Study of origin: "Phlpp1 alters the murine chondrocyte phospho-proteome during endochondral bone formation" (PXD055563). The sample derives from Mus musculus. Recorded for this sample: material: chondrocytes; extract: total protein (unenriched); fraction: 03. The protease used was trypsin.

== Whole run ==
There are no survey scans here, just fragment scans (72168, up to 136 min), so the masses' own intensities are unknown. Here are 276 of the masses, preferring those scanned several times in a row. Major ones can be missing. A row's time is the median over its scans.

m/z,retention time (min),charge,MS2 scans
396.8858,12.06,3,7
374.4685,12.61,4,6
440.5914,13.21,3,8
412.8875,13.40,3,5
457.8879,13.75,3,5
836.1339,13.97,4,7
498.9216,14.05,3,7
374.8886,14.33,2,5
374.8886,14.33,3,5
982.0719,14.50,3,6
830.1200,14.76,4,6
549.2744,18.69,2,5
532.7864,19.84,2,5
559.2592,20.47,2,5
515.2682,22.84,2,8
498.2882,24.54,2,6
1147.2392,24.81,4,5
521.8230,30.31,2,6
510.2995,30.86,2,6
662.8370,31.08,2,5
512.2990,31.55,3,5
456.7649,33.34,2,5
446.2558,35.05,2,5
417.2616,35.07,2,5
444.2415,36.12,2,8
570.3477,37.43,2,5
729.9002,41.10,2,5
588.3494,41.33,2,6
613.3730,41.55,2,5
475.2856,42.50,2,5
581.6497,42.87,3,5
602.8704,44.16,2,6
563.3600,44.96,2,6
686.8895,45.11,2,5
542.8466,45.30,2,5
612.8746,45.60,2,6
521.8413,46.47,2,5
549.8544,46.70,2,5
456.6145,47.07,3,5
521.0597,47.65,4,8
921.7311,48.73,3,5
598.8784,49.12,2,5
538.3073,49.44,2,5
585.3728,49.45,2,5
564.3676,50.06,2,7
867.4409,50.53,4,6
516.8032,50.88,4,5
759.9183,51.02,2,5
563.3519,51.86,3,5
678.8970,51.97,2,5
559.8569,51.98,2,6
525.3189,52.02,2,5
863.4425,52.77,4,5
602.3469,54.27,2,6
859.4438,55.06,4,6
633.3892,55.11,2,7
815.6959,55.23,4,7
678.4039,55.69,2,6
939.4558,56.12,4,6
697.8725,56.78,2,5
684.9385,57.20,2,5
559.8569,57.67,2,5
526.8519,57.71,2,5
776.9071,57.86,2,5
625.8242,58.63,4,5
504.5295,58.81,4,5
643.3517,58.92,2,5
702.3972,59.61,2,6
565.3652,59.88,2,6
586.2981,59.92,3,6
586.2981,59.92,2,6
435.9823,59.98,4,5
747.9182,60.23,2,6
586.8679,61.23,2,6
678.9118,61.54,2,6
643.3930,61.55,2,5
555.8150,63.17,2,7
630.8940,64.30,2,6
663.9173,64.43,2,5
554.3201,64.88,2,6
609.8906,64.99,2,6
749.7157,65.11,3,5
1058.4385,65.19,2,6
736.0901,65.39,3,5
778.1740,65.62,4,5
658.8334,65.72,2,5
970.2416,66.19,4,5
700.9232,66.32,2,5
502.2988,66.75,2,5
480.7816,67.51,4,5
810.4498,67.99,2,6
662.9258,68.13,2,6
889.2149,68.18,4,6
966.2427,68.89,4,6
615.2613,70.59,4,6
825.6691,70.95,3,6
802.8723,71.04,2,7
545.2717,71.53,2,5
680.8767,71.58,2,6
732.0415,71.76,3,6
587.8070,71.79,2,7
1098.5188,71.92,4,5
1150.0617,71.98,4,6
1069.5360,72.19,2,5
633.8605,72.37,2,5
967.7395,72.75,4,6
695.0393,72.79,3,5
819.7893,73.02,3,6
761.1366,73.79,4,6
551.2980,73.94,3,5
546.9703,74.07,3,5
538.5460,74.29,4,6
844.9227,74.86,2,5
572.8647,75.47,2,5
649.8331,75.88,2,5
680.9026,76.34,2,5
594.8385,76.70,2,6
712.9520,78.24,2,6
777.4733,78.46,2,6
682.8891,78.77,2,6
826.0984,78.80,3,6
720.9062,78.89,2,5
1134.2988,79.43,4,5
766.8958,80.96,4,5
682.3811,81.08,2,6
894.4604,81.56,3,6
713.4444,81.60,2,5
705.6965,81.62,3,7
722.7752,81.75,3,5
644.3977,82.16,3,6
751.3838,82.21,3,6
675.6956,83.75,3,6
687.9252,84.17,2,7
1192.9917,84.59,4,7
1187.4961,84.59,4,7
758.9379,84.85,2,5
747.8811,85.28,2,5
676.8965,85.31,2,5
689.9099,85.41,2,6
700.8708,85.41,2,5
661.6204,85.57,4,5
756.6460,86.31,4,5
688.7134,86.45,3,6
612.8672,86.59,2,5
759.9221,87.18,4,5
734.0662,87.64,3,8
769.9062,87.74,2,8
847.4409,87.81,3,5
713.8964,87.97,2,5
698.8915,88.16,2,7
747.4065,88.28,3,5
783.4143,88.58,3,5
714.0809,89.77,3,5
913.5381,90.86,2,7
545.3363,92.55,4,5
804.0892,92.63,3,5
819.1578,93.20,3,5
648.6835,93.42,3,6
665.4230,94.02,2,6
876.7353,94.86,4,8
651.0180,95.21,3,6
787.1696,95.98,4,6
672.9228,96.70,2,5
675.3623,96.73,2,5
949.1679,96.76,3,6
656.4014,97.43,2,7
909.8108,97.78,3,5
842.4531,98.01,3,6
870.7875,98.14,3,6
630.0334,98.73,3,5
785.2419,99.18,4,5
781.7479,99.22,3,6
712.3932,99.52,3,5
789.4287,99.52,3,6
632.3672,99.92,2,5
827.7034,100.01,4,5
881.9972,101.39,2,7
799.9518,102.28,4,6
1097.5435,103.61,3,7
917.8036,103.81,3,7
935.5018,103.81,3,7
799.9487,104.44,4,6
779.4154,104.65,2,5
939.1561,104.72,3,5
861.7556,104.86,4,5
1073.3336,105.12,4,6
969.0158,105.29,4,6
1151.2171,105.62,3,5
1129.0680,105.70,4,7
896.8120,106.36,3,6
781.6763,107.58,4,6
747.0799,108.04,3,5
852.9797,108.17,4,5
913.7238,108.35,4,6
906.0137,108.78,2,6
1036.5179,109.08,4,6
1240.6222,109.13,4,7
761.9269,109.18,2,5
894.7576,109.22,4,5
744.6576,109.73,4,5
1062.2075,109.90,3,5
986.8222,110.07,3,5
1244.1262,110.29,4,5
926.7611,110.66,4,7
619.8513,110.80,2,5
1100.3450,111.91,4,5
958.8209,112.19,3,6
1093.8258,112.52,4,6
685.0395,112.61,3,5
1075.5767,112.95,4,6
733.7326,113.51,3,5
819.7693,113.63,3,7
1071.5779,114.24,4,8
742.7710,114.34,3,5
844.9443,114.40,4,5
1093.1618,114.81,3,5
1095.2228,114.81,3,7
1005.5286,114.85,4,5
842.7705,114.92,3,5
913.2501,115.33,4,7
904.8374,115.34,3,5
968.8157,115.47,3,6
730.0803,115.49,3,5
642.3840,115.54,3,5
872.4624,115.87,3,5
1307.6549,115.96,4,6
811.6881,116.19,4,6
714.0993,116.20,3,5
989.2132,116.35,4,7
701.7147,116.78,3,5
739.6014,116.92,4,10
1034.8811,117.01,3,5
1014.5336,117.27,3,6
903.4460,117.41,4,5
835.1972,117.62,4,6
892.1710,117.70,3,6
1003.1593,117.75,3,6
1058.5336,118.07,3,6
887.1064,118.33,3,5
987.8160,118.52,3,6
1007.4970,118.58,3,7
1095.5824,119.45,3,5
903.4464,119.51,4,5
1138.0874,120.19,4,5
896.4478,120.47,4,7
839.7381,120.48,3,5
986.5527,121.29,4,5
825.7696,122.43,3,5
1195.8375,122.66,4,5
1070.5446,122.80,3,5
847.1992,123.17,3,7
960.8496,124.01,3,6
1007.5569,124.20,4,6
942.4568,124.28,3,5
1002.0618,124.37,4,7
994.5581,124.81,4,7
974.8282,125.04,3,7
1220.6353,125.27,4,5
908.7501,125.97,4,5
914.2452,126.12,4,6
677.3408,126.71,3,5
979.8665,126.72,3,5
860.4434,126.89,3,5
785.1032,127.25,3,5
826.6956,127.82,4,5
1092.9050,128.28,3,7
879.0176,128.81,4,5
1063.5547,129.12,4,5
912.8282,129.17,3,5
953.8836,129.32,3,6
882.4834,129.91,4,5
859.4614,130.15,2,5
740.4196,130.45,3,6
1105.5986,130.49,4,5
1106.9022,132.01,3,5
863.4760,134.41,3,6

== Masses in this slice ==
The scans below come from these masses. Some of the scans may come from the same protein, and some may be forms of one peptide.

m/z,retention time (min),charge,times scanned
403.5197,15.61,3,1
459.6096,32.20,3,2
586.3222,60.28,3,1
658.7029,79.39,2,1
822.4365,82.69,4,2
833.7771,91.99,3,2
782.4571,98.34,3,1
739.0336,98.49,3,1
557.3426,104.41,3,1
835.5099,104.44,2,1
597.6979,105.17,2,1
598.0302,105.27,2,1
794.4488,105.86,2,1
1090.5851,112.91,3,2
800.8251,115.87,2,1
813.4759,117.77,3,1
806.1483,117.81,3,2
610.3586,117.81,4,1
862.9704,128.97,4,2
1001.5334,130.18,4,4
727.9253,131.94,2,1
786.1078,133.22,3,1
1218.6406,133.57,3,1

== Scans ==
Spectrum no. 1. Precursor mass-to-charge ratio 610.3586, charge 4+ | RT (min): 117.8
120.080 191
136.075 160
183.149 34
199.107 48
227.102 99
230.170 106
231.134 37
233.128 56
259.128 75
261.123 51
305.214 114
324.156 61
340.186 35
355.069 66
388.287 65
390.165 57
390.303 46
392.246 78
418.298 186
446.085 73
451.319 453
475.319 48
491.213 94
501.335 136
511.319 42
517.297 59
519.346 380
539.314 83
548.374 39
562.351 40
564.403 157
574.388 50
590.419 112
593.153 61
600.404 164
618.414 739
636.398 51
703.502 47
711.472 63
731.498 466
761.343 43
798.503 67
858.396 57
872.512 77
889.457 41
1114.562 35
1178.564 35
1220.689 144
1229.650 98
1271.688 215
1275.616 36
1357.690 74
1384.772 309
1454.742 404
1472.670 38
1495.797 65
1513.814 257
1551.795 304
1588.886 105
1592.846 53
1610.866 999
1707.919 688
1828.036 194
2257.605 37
Peak assignments: y1 +K(tmtpro) = 451.319 | y3 +GQ = 636.398 | y9 = 1271.688 | y10 +L = 1384.772 | y11 +E = 1513.814 | y12 +P = 1610.866 | y13 +P = 1707.919 | b1 +(tmtpro)-L = 418.298 | b2 +T = 519.346 | b3 +V = 618.414 | b4 +L = 731.498 | b12 = 1588.886 | y2-NH3 = 562.351 | y11-H2O = 1495.797 | y12-H2O = 1592.846 | b2-H2O = 501.335 | b3-H2O = 600.404 | a1 = 390.303 | a3 = 590.419 | a4 = 703.502 | int. PE-CO = 199.107 | int. PE = 227.102 | int. PPE = 324.156 | int. PEL = 340.186 | tag ion = 305.214
First choice: (tmtpro)-LTVLPPELGNLDLTGQK(tmtpro) with a sodium ion in place of a proton (+21.982 Da) (unlocalised)
Confidence: 90%
From: Ras suppressor protein 1 (Rsu1, Q01730)

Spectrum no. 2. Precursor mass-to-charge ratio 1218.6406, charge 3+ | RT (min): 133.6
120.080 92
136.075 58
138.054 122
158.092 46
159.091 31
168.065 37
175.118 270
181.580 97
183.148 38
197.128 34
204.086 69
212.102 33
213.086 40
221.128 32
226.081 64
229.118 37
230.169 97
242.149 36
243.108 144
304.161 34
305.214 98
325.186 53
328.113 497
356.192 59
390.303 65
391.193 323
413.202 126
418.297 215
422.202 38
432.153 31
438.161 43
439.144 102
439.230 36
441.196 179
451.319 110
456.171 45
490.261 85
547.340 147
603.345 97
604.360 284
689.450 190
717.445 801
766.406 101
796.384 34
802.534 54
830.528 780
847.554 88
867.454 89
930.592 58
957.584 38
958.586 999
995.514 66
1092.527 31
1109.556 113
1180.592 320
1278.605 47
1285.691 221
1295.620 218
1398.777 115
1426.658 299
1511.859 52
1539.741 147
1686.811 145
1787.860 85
Peak assignments: y1 +R = 175.118 | y2 +E = 304.161 | y3 +S = 391.193 | y4 +V = 490.261 | y5 +L = 603.345 | y6 +Y = 766.406 | y7 +T = 867.454 | y8 +Q = 995.514 | y9 +N = 1109.556 | y10 +A = 1180.592 | y11 +D = 1295.620 | y12 +M = 1426.658 | y13 +I = 1539.741 | y14 +F = 1686.811 | y15 +T = 1787.860 | b1 +(tmtpro)-L = 418.297 | b2 +E = 547.340 | b3 +G = 604.360 | b4 +L = 717.445 | b5 +I = 830.528 | b6 +Q = 958.586 | b9 +PDD = 1285.691 | b10 +L = 1398.777 | b11 +I = 1511.859 | y1-NH3 = 158.092 | y9-NH3 = 1092.527 | a1 = 390.303 | a4 = 689.450 | a5 = 802.534 | a6 = 930.592 | int. PD = 213.086 | int. DL = 229.118 | int. IQ = 242.149 | int. NQ = 243.108 | int. PDD = 328.113 | int. INQ = 356.192 | int. MDAN = 432.153 | int. PDDL = 441.196 | int. QPDD = 456.171 | imm F = 120.080 | imm Y = 136.075 | tag ion = 305.214
First choice: (tmtpro)-LEGLIQPDDLINQLTFIMDANQTYLVSER
Confidence: 99%
From: FAS-associated factor 2 (Faf2, Q3TDN2)

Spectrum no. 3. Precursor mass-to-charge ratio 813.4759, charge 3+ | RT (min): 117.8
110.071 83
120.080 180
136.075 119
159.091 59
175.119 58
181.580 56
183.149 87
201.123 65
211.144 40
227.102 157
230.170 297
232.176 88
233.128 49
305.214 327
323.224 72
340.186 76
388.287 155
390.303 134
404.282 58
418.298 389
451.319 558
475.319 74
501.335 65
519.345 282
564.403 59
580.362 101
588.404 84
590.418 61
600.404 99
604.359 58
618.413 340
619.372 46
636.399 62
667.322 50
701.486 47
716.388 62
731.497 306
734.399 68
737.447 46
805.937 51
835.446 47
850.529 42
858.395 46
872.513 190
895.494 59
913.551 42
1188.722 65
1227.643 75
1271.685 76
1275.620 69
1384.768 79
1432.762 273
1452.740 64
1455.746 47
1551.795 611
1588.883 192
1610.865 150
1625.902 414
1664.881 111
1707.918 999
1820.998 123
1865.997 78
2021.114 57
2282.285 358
Same neutral mass as scan 1, at another charge and at about the same time. The peaks in common include scan 1's b4, b12, y1, y3, y9, y10, y12 and y13.
Peak assignments: y1 +K(tmtpro) = 451.319 | y3 +GQ = 636.399 | y4 +T = 737.447 | y5 +L = 850.529 | y9 = 1271.685 | y10 +L = 1384.768 | y12 +PE = 1610.865 | y12++ = 805.937 | y13 +P = 1707.918 | y14 +L = 1820.998 | y16 +TV = 2021.114 | b1 +(tmtpro)-L = 418.298 | b2 +T = 519.345 | b3 +V = 618.413 | b4 +L = 731.497 | b12 = 1588.883 | y3-NH3 = 619.372 | b2-H2O = 501.335 | b3-H2O = 600.404 | a1 = 390.303 | a3 = 590.418 | int. LP-CO = 183.149 | int. TV = 201.123 | int. LP = 211.144 | int. PE = 227.102 | int. PEL = 340.186 | tag ion = 305.214
First choice: (tmtpro)-LTVLPPELGNLDLTGQK(tmtpro) plus a sodium ion in place of a proton (+21.982 Da), site not determined
Confidence: 90%
From: Ras suppressor protein 1 (Rsu1, Q01730)

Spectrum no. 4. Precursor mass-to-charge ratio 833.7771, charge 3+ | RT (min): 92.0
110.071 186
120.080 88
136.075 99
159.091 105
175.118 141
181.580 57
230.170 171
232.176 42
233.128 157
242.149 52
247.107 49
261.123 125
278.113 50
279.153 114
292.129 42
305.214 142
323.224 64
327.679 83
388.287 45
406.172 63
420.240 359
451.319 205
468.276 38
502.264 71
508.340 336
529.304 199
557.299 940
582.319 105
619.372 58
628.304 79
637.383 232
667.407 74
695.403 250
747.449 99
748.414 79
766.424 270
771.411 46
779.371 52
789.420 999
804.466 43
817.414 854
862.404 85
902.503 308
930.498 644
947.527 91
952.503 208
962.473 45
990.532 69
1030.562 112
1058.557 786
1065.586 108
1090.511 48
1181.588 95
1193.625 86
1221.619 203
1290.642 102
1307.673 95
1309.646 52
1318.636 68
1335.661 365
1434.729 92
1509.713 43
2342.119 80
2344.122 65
Peak assignments: y1 +K(tmtpro) = 451.319 | y2 +G = 508.340 | y3 +E = 637.383 | y4 +E = 766.424 | y5 +W = 952.503 | y6 +L = 1065.586 | b1 +(tmtpro)-D = 420.240 | b2 +H = 557.299 | b2++ = 279.153 | b3++ +P = 327.679 | b4 +Y = 817.414 | b5 +I = 930.498 | b6 +Q = 1058.557 | b7 +Y = 1221.619 | b8 +N = 1335.661 | b9 +V = 1434.729 | y3-H2O = 619.372 | y4-H2O = 748.414 | b8-NH3 = 1318.636 | a2 = 529.304 | a4 = 789.420 | a5 = 902.503 | a6 = 1030.562 | a7 = 1193.625 | a8 = 1307.673 | int. PY-CO = 233.128 | int. IQ = 242.149 | int. PY = 261.123 | int. YN = 278.113 | int. QY = 292.129 | int. QYN = 406.172 | int. PYIQ = 502.264 | int. PYIQYN = 779.371 | imm H = 110.071 | imm Y = 136.075 | imm W = 159.091 | tag ion = 305.214
First choice: (tmtpro)-DHPYIQYNVLWEEGK(tmtpro)
Confidence: 99%
From: Symplekin (Sympk, Q80X82)

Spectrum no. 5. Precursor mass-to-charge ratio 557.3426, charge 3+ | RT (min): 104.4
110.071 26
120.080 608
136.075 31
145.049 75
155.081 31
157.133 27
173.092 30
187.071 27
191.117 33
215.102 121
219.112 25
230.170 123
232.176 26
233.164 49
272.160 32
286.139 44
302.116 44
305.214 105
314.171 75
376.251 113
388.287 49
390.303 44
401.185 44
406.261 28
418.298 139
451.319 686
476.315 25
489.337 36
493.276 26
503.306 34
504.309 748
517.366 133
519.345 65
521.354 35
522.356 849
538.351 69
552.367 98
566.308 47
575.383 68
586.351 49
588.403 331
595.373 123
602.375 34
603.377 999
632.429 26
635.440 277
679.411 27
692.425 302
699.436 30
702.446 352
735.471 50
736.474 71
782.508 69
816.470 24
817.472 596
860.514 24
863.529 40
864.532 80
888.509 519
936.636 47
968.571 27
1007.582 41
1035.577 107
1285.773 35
Peak assignments: y1 +K(tmtpro) = 451.319 | y2 +A = 522.356 | y3 +L = 635.440 | y4 +F = 782.508 | y6 +DA = 968.571 | b1 +(tmtpro)-A = 376.251 | b2 +Q = 504.309 | b3 +V = 603.377 | b4 +V = 702.446 | b5 +D = 817.472 | b6 +A = 888.509 | b7 +F = 1035.577 | b3-NH3 = 586.351 | a2 = 476.315 | a3 = 575.383 | a6 = 860.514 | a7 = 1007.582 | int. DA = 187.071 | int. AF-CO = 191.117 | int. VD = 215.102 | int. AF = 219.112 | int. VDA = 286.139 | int. VVD = 314.171 | imm F = 120.080 | tag ion = 305.214
First choice: (tmtpro)-AQVVDAFLAK(tmtpro)
Confidence: 99%
From: Conserved oligomeric Golgi complex subunit 6 (Cog6, Q8R3I3)

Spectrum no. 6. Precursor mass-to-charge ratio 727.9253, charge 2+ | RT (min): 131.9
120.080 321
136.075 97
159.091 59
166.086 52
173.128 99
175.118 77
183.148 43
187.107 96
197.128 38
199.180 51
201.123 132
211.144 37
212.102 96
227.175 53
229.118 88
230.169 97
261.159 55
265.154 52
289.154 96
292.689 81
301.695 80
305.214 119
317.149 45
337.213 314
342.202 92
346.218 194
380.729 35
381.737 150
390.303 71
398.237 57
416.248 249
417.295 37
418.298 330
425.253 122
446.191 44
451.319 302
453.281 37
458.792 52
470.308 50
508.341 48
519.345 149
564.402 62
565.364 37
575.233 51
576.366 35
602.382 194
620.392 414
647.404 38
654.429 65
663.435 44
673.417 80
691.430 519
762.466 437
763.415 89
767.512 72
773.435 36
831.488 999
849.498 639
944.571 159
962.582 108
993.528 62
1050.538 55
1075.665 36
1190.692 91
Peak assignments: y1 +F = 166.086 | y2 +V = 265.154 | b1 +(tmtpro)-L = 418.298 | b2 +T = 519.345 | b3 +T = 620.392 | b4 +A = 691.430 | b5 +A = 762.466 | b6 +S = 849.498 | b7 +L = 962.582 | b8 +L = 1075.665 | b9 +D = 1190.692 | b3-H2O = 602.382 | b4-H2O = 673.417 | b6-H2O = 831.488 | b7-H2O = 944.571 | a1 = 390.303 | a4 = 663.435 | int. SL-CO = 173.128 | int. LL-CO = 199.180 | int. SL = 201.123 | int. LL = 227.175 | int. LD = 229.118 | int. LLD = 342.202 | imm F = 120.080 | tag ion = 305.214
First choice: (tmtpro)-LTTAASLLDVF
Confidence: 99%
From: SUN domain-containing protein 2 (Sun2, Q8BJS4)

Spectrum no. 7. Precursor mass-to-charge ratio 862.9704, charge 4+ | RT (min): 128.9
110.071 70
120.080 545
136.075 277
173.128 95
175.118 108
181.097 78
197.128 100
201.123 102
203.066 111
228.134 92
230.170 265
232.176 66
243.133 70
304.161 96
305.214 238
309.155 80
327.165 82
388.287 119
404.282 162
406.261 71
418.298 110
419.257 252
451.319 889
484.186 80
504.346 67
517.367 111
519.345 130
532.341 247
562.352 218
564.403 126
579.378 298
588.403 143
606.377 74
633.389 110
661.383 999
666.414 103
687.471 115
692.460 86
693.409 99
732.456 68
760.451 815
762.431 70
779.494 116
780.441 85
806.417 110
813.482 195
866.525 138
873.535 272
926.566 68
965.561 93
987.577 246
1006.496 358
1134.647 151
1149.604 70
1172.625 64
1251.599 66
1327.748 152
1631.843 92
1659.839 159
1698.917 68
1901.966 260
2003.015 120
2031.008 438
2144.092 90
Peak assignments: y1 +K(tmtpro) = 451.319 | y2 +Q = 579.378 | y3 +L = 692.460 | y4 +S = 779.494 | y5 +S = 866.525 | y12 = 1698.917 | b1 +(tmtpro)-N = 419.257 | b2 +L = 532.341 | b3 +E = 661.383 | b4 +V = 760.451 | b5 +L = 873.535 | b6 +N = 987.577 | b7 +F = 1134.647 | b13 = 1901.966 | b14 +E = 2031.008 | b15 +L = 2144.092 | y2-NH3 = 562.352 | y17-NH3++ = 1149.604 | a2 = 504.346 | a3 = 633.389 | a4 = 732.456 | a14 = 2003.015 | int. IS-CO = 173.128 | int. IS = 201.123 | int. LN = 228.134 | int. LE = 243.133 | int. PTQ-H2O = 309.155 | int. PTQ = 327.165 | imm F = 120.080 | tag ion = 305.214
First choice: (tmtpro)-NLEVLNFFNNQIEELPTQISSLQK(tmtpro) with a sodium ion in place of a proton (+21.982 Da) (unlocalised)
Confidence: 90%
From: Ras suppressor protein 1 (Rsu1, Q01730)

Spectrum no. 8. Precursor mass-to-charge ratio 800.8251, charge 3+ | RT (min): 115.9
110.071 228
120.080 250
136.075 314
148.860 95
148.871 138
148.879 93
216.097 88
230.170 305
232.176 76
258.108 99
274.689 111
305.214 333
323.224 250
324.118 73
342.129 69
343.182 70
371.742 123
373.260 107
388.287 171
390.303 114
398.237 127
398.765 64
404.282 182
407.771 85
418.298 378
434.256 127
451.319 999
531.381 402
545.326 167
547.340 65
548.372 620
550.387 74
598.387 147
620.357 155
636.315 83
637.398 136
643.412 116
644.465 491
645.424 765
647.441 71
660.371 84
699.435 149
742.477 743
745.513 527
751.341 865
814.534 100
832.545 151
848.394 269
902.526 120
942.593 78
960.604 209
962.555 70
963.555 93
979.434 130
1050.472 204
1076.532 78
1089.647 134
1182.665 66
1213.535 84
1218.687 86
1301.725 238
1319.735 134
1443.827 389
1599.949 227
Peak assignments: y1 +K(tmtpro) = 451.319 | y2 +P = 548.372 | y2++ = 274.689 | y3 +P = 645.424 | y4 +P = 742.477 | y4++ = 371.742 | b1 +(tmtpro)-L = 418.298 | b2 +L = 531.381 | b3 +L = 644.465 | b4 +T = 745.513 | b5 +S = 832.545 | b6 +Q = 960.604 | b7 +E = 1089.647 | b8 +E = 1218.687 | b9 +T = 1319.735 | b5-H2O = 814.534 | b6-H2O = 942.593 | b9-H2O = 1301.725 | a1 = 390.303 | int. SQ = 216.097 | int. QE = 258.108 | tag ion = 305.214
First choice: (tmtpro)-LLLTSQEETILLPPPK(tmtpro)
Confidence: 99%
From: Pentatricopeptide repeat-containing protein 1, mitochondrial (Ptcd1, Q8C2E4)

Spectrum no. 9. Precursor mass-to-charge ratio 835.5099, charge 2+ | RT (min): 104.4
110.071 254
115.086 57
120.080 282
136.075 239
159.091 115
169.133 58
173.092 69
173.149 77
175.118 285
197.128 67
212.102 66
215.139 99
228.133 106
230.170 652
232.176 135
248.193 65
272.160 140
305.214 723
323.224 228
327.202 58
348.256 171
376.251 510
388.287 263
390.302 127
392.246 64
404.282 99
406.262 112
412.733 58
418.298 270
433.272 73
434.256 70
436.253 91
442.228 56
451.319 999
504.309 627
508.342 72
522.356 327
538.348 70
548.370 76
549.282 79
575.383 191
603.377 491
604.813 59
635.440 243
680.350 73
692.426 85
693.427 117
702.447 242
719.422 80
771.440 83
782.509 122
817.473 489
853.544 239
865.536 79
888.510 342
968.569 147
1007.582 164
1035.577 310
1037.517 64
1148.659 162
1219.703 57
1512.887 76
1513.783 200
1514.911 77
Same neutral mass as scan 5, in a different charge state and at about the same time. Recurring here: scan 5's b5, b6, b7, y1, y2, y3, y4 and y6.
Peak assignments: y1 +K(tmtpro) = 451.319 | y2 +A = 522.356 | y3 +L = 635.440 | y4 +F = 782.509 | y5 +A = 853.544 | y6 +D = 968.569 | b1 +(tmtpro)-A = 376.251 | b2 +Q = 504.309 | b3 +V = 603.377 | b4 +V = 702.447 | b5 +D = 817.473 | b6 +A = 888.510 | b7 +F = 1035.577 | b8 +L = 1148.659 | b9 +A = 1219.703 | a1 = 348.256 | a3 = 575.383 | a7 = 1007.582 | int. QV = 228.133 | int. QVV = 327.202 | int. QVVD = 442.228 | imm F = 120.080 | tag ion = 305.214
First choice: (tmtpro)-AQVVDAFLAK(tmtpro)
Confidence: 99%
From: Conserved oligomeric Golgi complex subunit 6 (Cog6, Q8R3I3)

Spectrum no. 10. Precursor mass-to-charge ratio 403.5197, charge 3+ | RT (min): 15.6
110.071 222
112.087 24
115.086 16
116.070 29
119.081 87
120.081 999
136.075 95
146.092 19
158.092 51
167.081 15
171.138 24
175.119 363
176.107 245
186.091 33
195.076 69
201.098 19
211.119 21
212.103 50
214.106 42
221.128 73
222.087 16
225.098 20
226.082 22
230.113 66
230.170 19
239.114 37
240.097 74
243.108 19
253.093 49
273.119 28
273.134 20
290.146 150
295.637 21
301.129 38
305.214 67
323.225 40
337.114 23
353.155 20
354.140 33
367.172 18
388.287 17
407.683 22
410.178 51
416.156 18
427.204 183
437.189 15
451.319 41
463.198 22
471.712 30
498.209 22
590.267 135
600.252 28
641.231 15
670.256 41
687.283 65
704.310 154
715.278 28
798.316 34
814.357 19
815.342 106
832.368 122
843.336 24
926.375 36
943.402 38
Peak assignments: no ion series assigned
First choice: not identified

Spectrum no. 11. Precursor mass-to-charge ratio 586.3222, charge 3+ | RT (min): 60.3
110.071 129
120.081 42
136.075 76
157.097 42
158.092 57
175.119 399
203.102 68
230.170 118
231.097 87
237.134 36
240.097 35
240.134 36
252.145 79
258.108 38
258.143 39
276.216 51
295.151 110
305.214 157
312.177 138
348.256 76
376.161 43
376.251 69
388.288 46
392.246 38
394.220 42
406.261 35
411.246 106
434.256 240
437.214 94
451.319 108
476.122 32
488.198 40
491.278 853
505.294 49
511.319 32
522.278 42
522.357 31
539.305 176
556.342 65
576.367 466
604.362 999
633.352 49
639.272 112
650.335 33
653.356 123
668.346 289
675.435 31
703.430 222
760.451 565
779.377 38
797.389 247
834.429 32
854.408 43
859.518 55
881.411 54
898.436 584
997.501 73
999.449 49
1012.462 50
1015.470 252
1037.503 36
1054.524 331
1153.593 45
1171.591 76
Peak assignments: y1 +R = 175.119 | y2 +H = 312.177 | y3 +V = 411.246 | y4 +Q = 539.305 | y5 +E = 668.346 | y6 +E = 797.389 | y7 +T = 898.436 | y8 +V = 997.501 | y9 +G = 1054.524 | y10 +V = 1153.593 | b1 +(tmtpro)-E = 434.256 | b2 +G = 491.278 | b3 +I = 604.362 | b4 +V = 703.430 | b5 +G = 760.451 | b6 +V = 859.518 | y1-NH3 = 158.092 | y2-NH3 = 295.151 | y3-NH3 = 394.220 | y4-NH3 = 522.278 | y5-H2O = 650.335 | y6-H2O = 779.377 | y7-NH3 = 881.411 | y9-NH3 = 1037.503 | a1 = 406.261 | a3 = 576.367 | a4 = 675.435 | int. VG = 157.097 | int. TE-CO = 203.102 | int. TE = 231.097 | int. VH = 237.134 | int. EQ-H2O = 240.097 | int. GVT-H2O = 240.134 | int. EQ = 258.108 | int. GVT = 258.143 | int. TEEQ = 488.198 | imm H = 110.071 | tag ion = 305.214
First choice: (tmtpro)-EGIVGVTEEQVHR
Confidence: 99%
From: SUN domain-containing protein 2 (Sun2, Q8BJS4)

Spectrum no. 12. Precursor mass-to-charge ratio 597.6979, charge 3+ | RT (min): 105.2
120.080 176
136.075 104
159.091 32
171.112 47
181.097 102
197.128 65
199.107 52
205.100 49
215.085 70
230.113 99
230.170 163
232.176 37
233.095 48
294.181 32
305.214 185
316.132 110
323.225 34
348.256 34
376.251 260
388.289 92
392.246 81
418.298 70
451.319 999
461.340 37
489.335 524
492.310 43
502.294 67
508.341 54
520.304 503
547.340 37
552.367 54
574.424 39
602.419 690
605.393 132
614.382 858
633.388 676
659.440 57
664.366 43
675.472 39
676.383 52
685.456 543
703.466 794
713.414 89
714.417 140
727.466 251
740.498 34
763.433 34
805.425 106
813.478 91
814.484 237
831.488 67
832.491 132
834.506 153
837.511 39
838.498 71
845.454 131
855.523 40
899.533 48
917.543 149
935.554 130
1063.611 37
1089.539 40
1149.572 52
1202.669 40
Peak assignments: y1 +K(tmtpro) = 451.319 | y2 +Y = 614.382 | y3 +L = 727.466 | y4 +Q = 855.523 | b1 +(tmtpro)-A = 376.251 | b2 +I = 489.335 | b3 +L = 602.419 | b4 +T = 703.466 | b5 +M = 834.506 | b6 +T = 935.554 | b7 +Q = 1063.611 | y4-H2O = 837.511 | y4-NH3 = 838.498 | b4-H2O = 685.456 | b6-H2O = 917.543 | a1 = 348.256 | a2 = 461.340 | a3 = 574.424 | a4 = 675.472 | int. TM-CO = 205.100 | int. TM-H2O = 215.085 | int. TQ = 230.113 | int. TM = 233.095 | imm Y = 136.075 | tag ion = 305.214
First choice: (tmtpro)-AILTMTQLYK(tmtpro) selected as M+1
Confidence: 99%
From: Symplekin (Sympk, Q80X82)

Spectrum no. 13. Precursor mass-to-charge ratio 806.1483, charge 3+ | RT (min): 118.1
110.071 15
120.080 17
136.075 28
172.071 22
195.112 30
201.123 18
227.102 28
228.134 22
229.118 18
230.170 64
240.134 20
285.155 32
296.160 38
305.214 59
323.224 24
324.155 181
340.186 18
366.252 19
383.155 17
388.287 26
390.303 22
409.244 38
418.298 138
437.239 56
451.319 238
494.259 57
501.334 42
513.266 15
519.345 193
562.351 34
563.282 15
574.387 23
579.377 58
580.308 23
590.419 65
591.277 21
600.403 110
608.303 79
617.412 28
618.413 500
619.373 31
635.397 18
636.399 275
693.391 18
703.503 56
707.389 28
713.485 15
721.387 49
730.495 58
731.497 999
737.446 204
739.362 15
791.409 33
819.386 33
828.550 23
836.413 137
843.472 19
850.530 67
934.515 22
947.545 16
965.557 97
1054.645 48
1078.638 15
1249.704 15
Against scan 1, this peptide measures about 21.98 Da lighter. Recurring here: that scan's b1, b2, b3, b4, y1 and y3. Shifted by that mass: that scan's y9 to 1249.704.
Peak assignments: y1 +K(tmtpro) = 451.319 | y2 +Q = 579.377 | y3 +G = 636.399 | y4 +T = 737.446 | y5 +L = 850.530 | y6 +D = 965.557 | y7 +L = 1078.638 | y9 +GN = 1249.704 | y13++ = 843.472 | b1 +(tmtpro)-L = 418.298 | b2 +T = 519.345 | b3 +V = 618.413 | b4 +L = 731.497 | b5 +P = 828.550 | b7 +PE = 1054.645 | y2-NH3 = 562.351 | y3-NH3 = 619.373 | y6-H2O = 947.545 | b2-H2O = 501.334 | b3-H2O = 600.403 | b4-H2O = 713.485 | a1 = 390.303 | a3 = 590.419 | a4 = 703.503 | int. GN = 172.071 | int. PP = 195.112 | int. TV = 201.123 | int. PE = 227.102 | int. NL = 228.134 | int. LD = 229.118 | int. LGN = 285.155 | int. PPE = 324.155 | int. PEL = 340.186 | int. LPPE = 437.239 | int. PPELG = 494.259 | int. PPELGN = 608.303 | tag ion = 305.214
First choice: (tmtpro)-LTVLPPELGNLDLTGQK(tmtpro)
Confidence: 99%
From: Ras suppressor protein 1 (Rsu1, Q01730)

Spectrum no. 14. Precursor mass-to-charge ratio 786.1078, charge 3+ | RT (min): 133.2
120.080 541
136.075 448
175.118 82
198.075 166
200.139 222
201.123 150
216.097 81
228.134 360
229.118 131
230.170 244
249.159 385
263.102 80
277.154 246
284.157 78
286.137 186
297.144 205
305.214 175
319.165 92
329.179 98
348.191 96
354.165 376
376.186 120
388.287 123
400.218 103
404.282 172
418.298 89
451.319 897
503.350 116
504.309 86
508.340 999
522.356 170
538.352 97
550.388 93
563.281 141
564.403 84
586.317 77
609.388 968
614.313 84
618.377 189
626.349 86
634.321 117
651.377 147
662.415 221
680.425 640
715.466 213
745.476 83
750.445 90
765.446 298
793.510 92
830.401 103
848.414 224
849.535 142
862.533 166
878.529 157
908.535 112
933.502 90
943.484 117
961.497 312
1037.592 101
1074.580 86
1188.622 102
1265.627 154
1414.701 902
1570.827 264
Peak assignments: y1 +K(tmtpro) = 451.319 | y2 +G = 508.340 | y3 +T = 609.388 | y4 +A = 680.425 | y5 +I = 793.510 | y6 +D = 908.535 | b2 +YL = 277.154 | b3 +A = 348.191 | b6 +SGA = 563.281 | b9 +IDG = 848.414 | b10 +I = 961.497 | b11 +I = 1074.580 | b12 +N = 1188.622 | y4-H2O = 662.415 | y7-H2O = 1037.592 | b9-H2O = 830.401 | b10-H2O = 943.484 | a2 = 249.159 | a10 = 933.502 | int. IN-CO = 200.139 | int. ID-CO = 201.123 | int. ASG = 216.097 | int. IN = 228.134 | int. ID = 229.118 | int. FD = 263.102 | int. IDG = 286.137 | int. LASG = 329.179 | int. IFD = 376.186 | imm F = 120.080 | imm Y = 136.075 | tag ion = 305.214
First choice: YLASGAIDGIINIFDIATGK(tmtpro)
Confidence: 99%
From: Superkiller complex protein 8 (Skic8, Q9ERF3)

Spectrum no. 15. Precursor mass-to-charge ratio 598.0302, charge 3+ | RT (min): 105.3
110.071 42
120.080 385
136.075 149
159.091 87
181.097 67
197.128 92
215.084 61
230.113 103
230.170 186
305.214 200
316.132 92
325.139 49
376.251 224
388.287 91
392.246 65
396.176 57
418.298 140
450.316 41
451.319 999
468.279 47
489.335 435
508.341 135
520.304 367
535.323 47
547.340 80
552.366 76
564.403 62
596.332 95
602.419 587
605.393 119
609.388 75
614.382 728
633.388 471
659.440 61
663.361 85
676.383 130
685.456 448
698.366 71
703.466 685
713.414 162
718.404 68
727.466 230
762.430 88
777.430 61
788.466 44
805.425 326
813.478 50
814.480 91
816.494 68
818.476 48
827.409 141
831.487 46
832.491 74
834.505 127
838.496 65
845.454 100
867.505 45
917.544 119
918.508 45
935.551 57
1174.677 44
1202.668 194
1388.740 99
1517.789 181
Peak assignments: y1 +K(tmtpro) = 451.319 | y2 +Y = 614.382 | y3 +L = 727.466 | b1 +(tmtpro)-A = 376.251 | b2 +I = 489.335 | b3 +L = 602.419 | b4 +T = 703.466 | b5 +M = 834.505 | b6 +T = 935.551 | y4-NH3 = 838.496 | b4-H2O = 685.456 | b5-H2O = 816.494 | b6-H2O = 917.544 | int. TQ = 230.113 | imm Y = 136.075 | tag ion = 305.214
First choice: (tmtpro)-AILTMTQLYK(tmtpro) selected as M+2
Confidence: 99%
From: Symplekin (Sympk, Q80X82)

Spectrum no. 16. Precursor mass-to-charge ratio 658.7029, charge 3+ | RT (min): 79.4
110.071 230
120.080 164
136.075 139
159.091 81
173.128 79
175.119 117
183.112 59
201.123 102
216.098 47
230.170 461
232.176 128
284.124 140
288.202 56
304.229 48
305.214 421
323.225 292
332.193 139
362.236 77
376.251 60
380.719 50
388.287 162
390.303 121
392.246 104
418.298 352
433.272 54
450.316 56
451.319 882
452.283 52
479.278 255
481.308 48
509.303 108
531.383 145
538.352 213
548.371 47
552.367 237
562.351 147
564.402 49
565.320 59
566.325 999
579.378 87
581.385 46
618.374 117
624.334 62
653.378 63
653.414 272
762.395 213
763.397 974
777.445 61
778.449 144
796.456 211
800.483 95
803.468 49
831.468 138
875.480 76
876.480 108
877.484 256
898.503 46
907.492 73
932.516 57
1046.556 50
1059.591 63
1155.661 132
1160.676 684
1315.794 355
Peak assignments: y1 +K(tmtpro) = 451.319 | y2 +T = 552.367 | y3 +T = 653.414 | y4 +F = 800.483 | b1 +(tmtpro)-G = 362.236 | b2 +F = 509.303 | b3 +G = 566.325 | b6 +PPA = 831.468 | b7 +T = 932.516 | b8 +N = 1046.556 | a2 = 481.308 | a6 = 803.468 | imm F = 120.080 | tag ion = 305.214
First choice: (tmtpro)-GFGPPATNQFTTK(tmtpro)
Confidence: 99%
From: Receptor-type tyrosine-protein phosphatase mu (Ptprm, P28828)

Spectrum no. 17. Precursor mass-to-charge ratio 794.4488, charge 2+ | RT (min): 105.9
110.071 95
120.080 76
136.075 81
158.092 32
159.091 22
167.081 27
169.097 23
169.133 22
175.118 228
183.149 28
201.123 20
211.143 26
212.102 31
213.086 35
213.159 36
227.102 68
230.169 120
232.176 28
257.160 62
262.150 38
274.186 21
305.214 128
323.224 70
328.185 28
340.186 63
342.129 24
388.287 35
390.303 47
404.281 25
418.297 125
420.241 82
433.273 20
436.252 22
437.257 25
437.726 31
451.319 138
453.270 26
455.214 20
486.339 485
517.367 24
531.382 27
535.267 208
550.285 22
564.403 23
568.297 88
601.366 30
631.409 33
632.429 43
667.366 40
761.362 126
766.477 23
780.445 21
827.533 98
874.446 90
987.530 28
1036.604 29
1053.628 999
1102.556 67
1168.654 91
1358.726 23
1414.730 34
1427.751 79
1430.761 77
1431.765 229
Peak assignments: y1 +R = 175.118 | y2 +V = 274.186 | y4 +VL = 486.339 | y5 +D = 601.366 | y7 +LI = 827.533 | y9 +PE = 1053.628 | y10 +D = 1168.654 | b1 +(tmtpro)-D = 420.241 | b2 +D = 535.267 | b4 +PE = 761.362 | b5 +L = 874.446 | b6 +I = 987.530 | b7 +D = 1102.556 | y1-NH3 = 158.092 | y2-NH3 = 257.160 | y9-NH3 = 1036.604 | int. DP = 213.086 | int. VL = 213.159 | int. PE = 227.102 | int. IDV = 328.185 | int. PEL = 340.186 | int. DPE = 342.129 | int. PELI = 453.270 | int. DPEL = 455.214 | int. PELID = 568.297 | int. PELIDV = 667.366 | tag ion = 305.214
First choice: (tmtpro)-DDPELIDVLVR
Confidence: 99%
From: Superkiller complex protein 3 (Skic3, F8VPK0)

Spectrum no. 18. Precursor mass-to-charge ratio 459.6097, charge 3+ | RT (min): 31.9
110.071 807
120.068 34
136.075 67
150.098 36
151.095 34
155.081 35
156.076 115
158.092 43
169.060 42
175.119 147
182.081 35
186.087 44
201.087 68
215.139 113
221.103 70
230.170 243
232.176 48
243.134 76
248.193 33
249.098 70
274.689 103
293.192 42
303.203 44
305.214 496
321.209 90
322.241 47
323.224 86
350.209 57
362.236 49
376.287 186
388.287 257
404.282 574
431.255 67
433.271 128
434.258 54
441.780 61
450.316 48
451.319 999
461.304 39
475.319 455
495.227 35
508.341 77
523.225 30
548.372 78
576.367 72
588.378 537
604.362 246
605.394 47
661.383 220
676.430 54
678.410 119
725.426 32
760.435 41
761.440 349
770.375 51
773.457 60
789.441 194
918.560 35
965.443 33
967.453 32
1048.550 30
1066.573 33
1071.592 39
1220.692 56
Peak assignments: y1 +K(tmtpro) = 451.319 | y2 +H = 588.378 | y4 +GQ = 773.457 | b1 +(tmtpro)-V = 404.282 | b2 +A = 475.319 | b3 +E = 604.362 | b4 +G = 661.383 | b5 +Q = 789.441 | y3-NH3++ = 350.209 | a1 = 376.287 | a3 = 576.367 | int. GQ-CO = 158.092 | int. GQ = 186.087 | int. AE = 201.087 | imm H = 110.071 | tag ion = 305.214
First choice: (tmtpro)-VAEGQHK(tmtpro)
Confidence: 99%
From: Lon protease homolog 2, peroxisomal (Lonp2, Q9DBN5)

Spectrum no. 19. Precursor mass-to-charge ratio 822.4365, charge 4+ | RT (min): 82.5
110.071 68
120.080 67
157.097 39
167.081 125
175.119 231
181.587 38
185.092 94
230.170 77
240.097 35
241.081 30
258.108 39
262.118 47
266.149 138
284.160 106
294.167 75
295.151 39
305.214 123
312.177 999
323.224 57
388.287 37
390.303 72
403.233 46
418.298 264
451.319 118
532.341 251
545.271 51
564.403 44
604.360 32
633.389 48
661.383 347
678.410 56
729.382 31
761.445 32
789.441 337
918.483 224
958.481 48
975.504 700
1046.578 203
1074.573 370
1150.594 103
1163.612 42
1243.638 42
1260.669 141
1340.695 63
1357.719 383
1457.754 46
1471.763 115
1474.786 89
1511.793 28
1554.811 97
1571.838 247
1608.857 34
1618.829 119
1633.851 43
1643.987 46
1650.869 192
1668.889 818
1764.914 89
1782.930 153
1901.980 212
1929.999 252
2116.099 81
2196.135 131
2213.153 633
Peak assignments: y1 +R = 175.119 | y2 +H = 312.177 | y10 = 1150.594 | y13 +PAR = 1474.786 | y14 +P = 1571.838 | y15 +P = 1668.889 | y16 +N = 1782.930 | y17 +F = 1929.999 | y19 +SV = 2116.099 | y20 +P = 2213.153 | b1 +(tmtpro)-L = 418.298 | b2 +N = 532.341 | b3 +E = 661.383 | b4 +Q = 789.441 | b5 +E = 918.483 | b6 +G = 975.504 | b7 +V = 1074.573 | b10 +PSV = 1357.719 | b12 +FN = 1618.829 | y2-H2O = 294.167 | y2-NH3 = 295.151 | y13-NH3 = 1457.754 | y13-NH3++ = 729.382 | y14-NH3 = 1554.811 | y15-H2O = 1650.869 | y16-H2O = 1764.914 | y20-NH3 = 2196.135 | b6-NH3 = 958.481 | b10-NH3 = 1340.695 | a1 = 390.303 | a3 = 633.389 | a4 = 761.445 | a7 = 1046.578 | int. GV = 157.097 | int. PS-H2O = 167.081 | int. PS = 185.092 | int. EQ-H2O = 240.097 | int. EQ = 258.108 | int. FN = 262.118 | int. PPA = 266.149 | int. VPS = 284.160 | int. PSVFN = 545.271 | imm H = 110.071 | imm F = 120.080 | tag ion = 305.214
First choice: (tmtpro)-LNEQEGVPSVFNPPPARPLQVNTADHR
Confidence: 99%
From: FAS-associated factor 2 (Faf2, Q3TDN2)

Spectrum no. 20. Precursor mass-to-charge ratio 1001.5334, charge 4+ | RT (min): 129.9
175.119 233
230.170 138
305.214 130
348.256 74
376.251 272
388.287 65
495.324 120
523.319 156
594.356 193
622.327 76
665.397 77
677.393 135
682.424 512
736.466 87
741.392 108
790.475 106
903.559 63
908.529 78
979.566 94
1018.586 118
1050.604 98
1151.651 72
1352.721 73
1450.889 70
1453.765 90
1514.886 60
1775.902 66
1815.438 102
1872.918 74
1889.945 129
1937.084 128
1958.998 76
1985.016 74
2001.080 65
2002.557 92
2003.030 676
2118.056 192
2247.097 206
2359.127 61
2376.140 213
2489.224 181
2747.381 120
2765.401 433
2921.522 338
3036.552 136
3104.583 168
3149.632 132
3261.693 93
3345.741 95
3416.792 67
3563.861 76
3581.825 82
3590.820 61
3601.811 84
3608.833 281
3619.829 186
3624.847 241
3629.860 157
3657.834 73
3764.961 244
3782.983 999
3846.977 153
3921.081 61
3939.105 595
Peak assignments: y1 +R = 175.119 | y6 = 682.424 | y17 = 1775.902 | y18 +N = 1889.945 | y19 +I = 2003.030 | y20 +D = 2118.056 | y21 +E = 2247.097 | y22 +E = 2376.140 | y23 +L = 2489.224 | y24 +K(tmtpro) = 2921.522 | y25 +D = 3036.552 | y26 +I = 3149.632 | b1 +(tmtpro)-A = 376.251 | b2 +F = 523.319 | b3 +A = 594.356 | b4 +M(ox) = 741.392 | b8 = 1514.886 | b12 = 2001.080 | y6-NH3 = 665.397 | y8-NH3 = 908.529 | y9-NH3 = 979.566 | y10-NH3 = 1050.604 | y11-NH3 = 1151.651 | y13-NH3 = 1352.721 | y14-NH3 = 1453.765 | y18-NH3 = 1872.918 | y19-H2O = 1985.016 | y22-NH3 = 2359.127 | y28-CH4SO = 3345.741 | y29-CH4SO = 3416.792 | y30-CH4SO = 3563.861 | b4-CH4SO = 677.393 | b5-CH4SO = 790.475 | b6-CH4SO = 903.559 | b7-CH4SO = 1018.586 | b8-CH4SO = 1450.889 | b12-CH4SO = 1937.084 | a1 = 348.256 | a2 = 495.324 | tag ion = 305.214
First choice: (tmtpro)-AFAM(ox)IIDK(tmtpro)LEEDINSSMTNSTAASRPPVTLR
Confidence: 99%
From: Poly(rC)-binding protein 1 (Pcbp1, P60335)

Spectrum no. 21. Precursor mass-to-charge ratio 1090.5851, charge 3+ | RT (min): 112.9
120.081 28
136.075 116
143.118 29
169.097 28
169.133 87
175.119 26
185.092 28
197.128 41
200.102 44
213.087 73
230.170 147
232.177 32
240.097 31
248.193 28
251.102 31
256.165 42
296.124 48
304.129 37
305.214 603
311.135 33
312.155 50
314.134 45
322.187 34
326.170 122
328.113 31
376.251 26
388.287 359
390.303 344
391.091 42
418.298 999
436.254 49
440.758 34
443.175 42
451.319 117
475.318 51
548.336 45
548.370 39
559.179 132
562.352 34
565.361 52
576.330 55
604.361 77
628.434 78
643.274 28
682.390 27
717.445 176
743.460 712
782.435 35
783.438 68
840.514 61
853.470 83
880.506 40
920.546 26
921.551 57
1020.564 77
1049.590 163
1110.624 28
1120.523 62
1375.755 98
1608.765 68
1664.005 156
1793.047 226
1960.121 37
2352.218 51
Peak assignments: y1 +K(tmtpro) = 451.319 | y2 +N = 565.361 | b1 +(tmtpro)-A = 376.251 | b2 +V = 475.318 | b3 +E = 604.361 | b4 +I = 717.445 | b5 +Y = 880.506 | y2-NH3 = 548.336 | b7-H2O = 1020.564 | imm Y = 136.075 | tag ion = 305.214
First choice: (tmtpro)-AVEIYASVAQLTPVDSEALENEANK(tmtpro)
Confidence: 90%
From: Laminin subunit gamma-1 (Lamc1, P02468)

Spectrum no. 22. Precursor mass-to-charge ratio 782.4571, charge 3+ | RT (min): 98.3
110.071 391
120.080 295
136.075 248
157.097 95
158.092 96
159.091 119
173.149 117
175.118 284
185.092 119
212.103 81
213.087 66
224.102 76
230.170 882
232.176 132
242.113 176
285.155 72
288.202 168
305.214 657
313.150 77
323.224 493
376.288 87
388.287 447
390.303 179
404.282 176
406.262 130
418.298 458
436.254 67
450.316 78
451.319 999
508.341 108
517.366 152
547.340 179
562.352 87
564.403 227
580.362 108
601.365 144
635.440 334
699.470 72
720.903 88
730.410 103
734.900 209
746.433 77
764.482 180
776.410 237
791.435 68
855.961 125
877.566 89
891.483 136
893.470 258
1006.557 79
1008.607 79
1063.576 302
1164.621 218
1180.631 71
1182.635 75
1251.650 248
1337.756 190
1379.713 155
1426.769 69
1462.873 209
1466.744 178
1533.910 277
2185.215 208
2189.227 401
Peak assignments: y1 +K(tmtpro) = 451.319 | y2 +L = 564.403 | y3 +A = 635.440 | y4 +E = 764.482 | y5 +L = 877.566 | y6 +M = 1008.607 | b1 +(tmtpro)-L = 418.298 | b2 +E = 547.340 | b4 +ND = 776.410 | b6 +K(tmtpro)E = 1337.756 | b7++ +M = 734.900 | b8++ +L = 791.435 | b9++ +E = 855.961 | b10++ +A = 891.483 | a1 = 390.303 | tag ion = 305.214
First choice: (tmtpro)-LENDK(tmtpro)EMLEALK(tmtpro)
Confidence: 99%
From: Conserved oligomeric Golgi complex subunit 6 (Cog6, Q8R3I3)

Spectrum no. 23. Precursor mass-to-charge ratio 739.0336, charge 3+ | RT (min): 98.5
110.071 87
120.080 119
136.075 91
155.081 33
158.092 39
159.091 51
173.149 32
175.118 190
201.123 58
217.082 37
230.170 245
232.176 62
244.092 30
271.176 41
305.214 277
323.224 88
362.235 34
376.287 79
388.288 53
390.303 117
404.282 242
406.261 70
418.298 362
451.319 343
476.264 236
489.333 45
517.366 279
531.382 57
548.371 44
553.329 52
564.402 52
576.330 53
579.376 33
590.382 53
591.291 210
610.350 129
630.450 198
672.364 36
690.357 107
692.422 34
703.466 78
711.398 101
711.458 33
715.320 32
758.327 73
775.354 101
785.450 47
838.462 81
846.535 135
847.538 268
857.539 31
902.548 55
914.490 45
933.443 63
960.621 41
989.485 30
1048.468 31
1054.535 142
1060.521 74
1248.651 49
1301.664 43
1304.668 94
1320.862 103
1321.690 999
Peak assignments: y1 +R = 175.118 | y4 +GML = 476.264 | y5 +N(deam) = 591.291 | y6 +V = 690.357 | y8 +NE = 933.443 | y9 +D = 1048.468 | b1 +(tmtpro)-T = 406.261 | b2 +F = 553.329 | b3 +G = 610.350 | b5 +EV = 838.462 | b7 +TD = 1054.535 | y1-NH3 = 158.092 | y2-NH3 = 271.176 | imm F = 120.080 | tag ion = 305.214
First choice: (tmtpro)-TFGEVTDLDNEVN(deam)GMLR
Confidence: 99%
From: Laminin subunit gamma-1 (Lamc1, P02468)

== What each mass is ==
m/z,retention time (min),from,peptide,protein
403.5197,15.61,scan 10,not assigned,-
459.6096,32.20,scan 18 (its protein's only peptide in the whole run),(tmtpro)-VAEGQHK(tmtpro),Lonp2 (rests on one peptide)
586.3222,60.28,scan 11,(tmtpro)-EGIVGVTEEQVHR,Sun2
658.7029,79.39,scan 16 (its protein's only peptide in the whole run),(tmtpro)-GFGPPATNQFTTK(tmtpro),Ptprm (rests on one peptide)
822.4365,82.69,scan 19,(tmtpro)-LNEQEGVPSVFNPPPARPLQVNTADHR,Faf2
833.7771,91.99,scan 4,(tmtpro)-DHPYIQYNVLWEEGK(tmtpro),Sympk
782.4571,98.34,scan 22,(tmtpro)-LENDK(tmtpro)EMLEALK(tmtpro),Cog6
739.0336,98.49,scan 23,(tmtpro)-TFGEVTDLDNEVN(deam)GMLR,Lamc1
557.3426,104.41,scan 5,(tmtpro)-AQVVDAFLAK(tmtpro),Cog6
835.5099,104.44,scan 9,(tmtpro)-AQVVDAFLAK(tmtpro),Cog6
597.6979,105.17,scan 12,(tmtpro)-AILTMTQLYK(tmtpro) selected as M+1,Sympk
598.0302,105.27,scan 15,(tmtpro)-AILTMTQLYK(tmtpro) selected as M+2,Sympk
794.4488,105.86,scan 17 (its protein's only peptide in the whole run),(tmtpro)-DDPELIDVLVR,Skic3 (rests on one peptide)
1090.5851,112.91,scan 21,(tmtpro)-AVEIYASVAQLTPVDSEALENEANK(tmtpro),Lamc1
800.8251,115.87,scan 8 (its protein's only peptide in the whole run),(tmtpro)-LLLTSQEETILLPPPK(tmtpro),Ptcd1 (rests on one peptide)
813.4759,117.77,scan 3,(tmtpro)-LTVLPPELGNLDLTGQK(tmtpro) with a sodium ion in place of a proton (+21.982 Da) (unlocalised),Rsu1
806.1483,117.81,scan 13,(tmtpro)-LTVLPPELGNLDLTGQK(tmtpro),Rsu1
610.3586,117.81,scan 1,(tmtpro)-LTVLPPELGNLDLTGQK(tmtpro) with a sodium ion in place of a proton (+21.982 Da); the site is not settled,Rsu1
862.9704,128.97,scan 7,"(tmtpro)-NLEVLNFFNNQIEELPTQISSLQK(tmtpro) plus a sodium ion in place of a proton (+21.982 Da), site not determined",Rsu1
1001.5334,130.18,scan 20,(tmtpro)-AFAM(ox)IIDK(tmtpro)LEEDINSSMTNSTAASRPPVTLR,Pcbp1
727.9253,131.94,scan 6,(tmtpro)-LTTAASLLDVF,Sun2
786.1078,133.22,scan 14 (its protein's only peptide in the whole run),YLASGAIDGIINIFDIATGK(tmtpro),Skic8 (rests on one peptide)
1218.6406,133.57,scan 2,(tmtpro)-LEGLIQPDDLINQLTFIMDANQTYLVSER,Faf2

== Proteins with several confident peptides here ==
- Scans 1, 3, 7 and 13: 2 peptides of Ras suppressor protein 1 (Rsu1, Q01730). These scans cover residues 64-87 and 192-208 of its 277 residues.
- Scans 2 and 19: 2 peptides of FAS-associated factor 2 (Faf2, Q3TDN2). These scans cover residues 51-77 and 249-277 of its 445 residues.
- Scans 4, 12 and 15: 2 peptides of Symplekin (Sympk, Q80X82). These scans cover residues 129-138 and 219-233 of its 1288 residues.
- Scans 5, 9 and 22: 2 peptides of Conserved oligomeric Golgi complex subunit 6 (Cog6, Q8R3I3). These scans cover residues 47-58 and 150-159 of its 657 residues.
- Scans 6 and 11: 2 peptides of SUN domain-containing protein 2 (Sun2, Q8BJS4). These scans cover residues 202-212 and 532-544 of its 731 residues.
- Scans 21 and 23: 2 peptides of Laminin subunit gamma-1 (Lamc1, P02468). These scans cover residues 1262-1286 and 1448-1464 of its 1607 residues.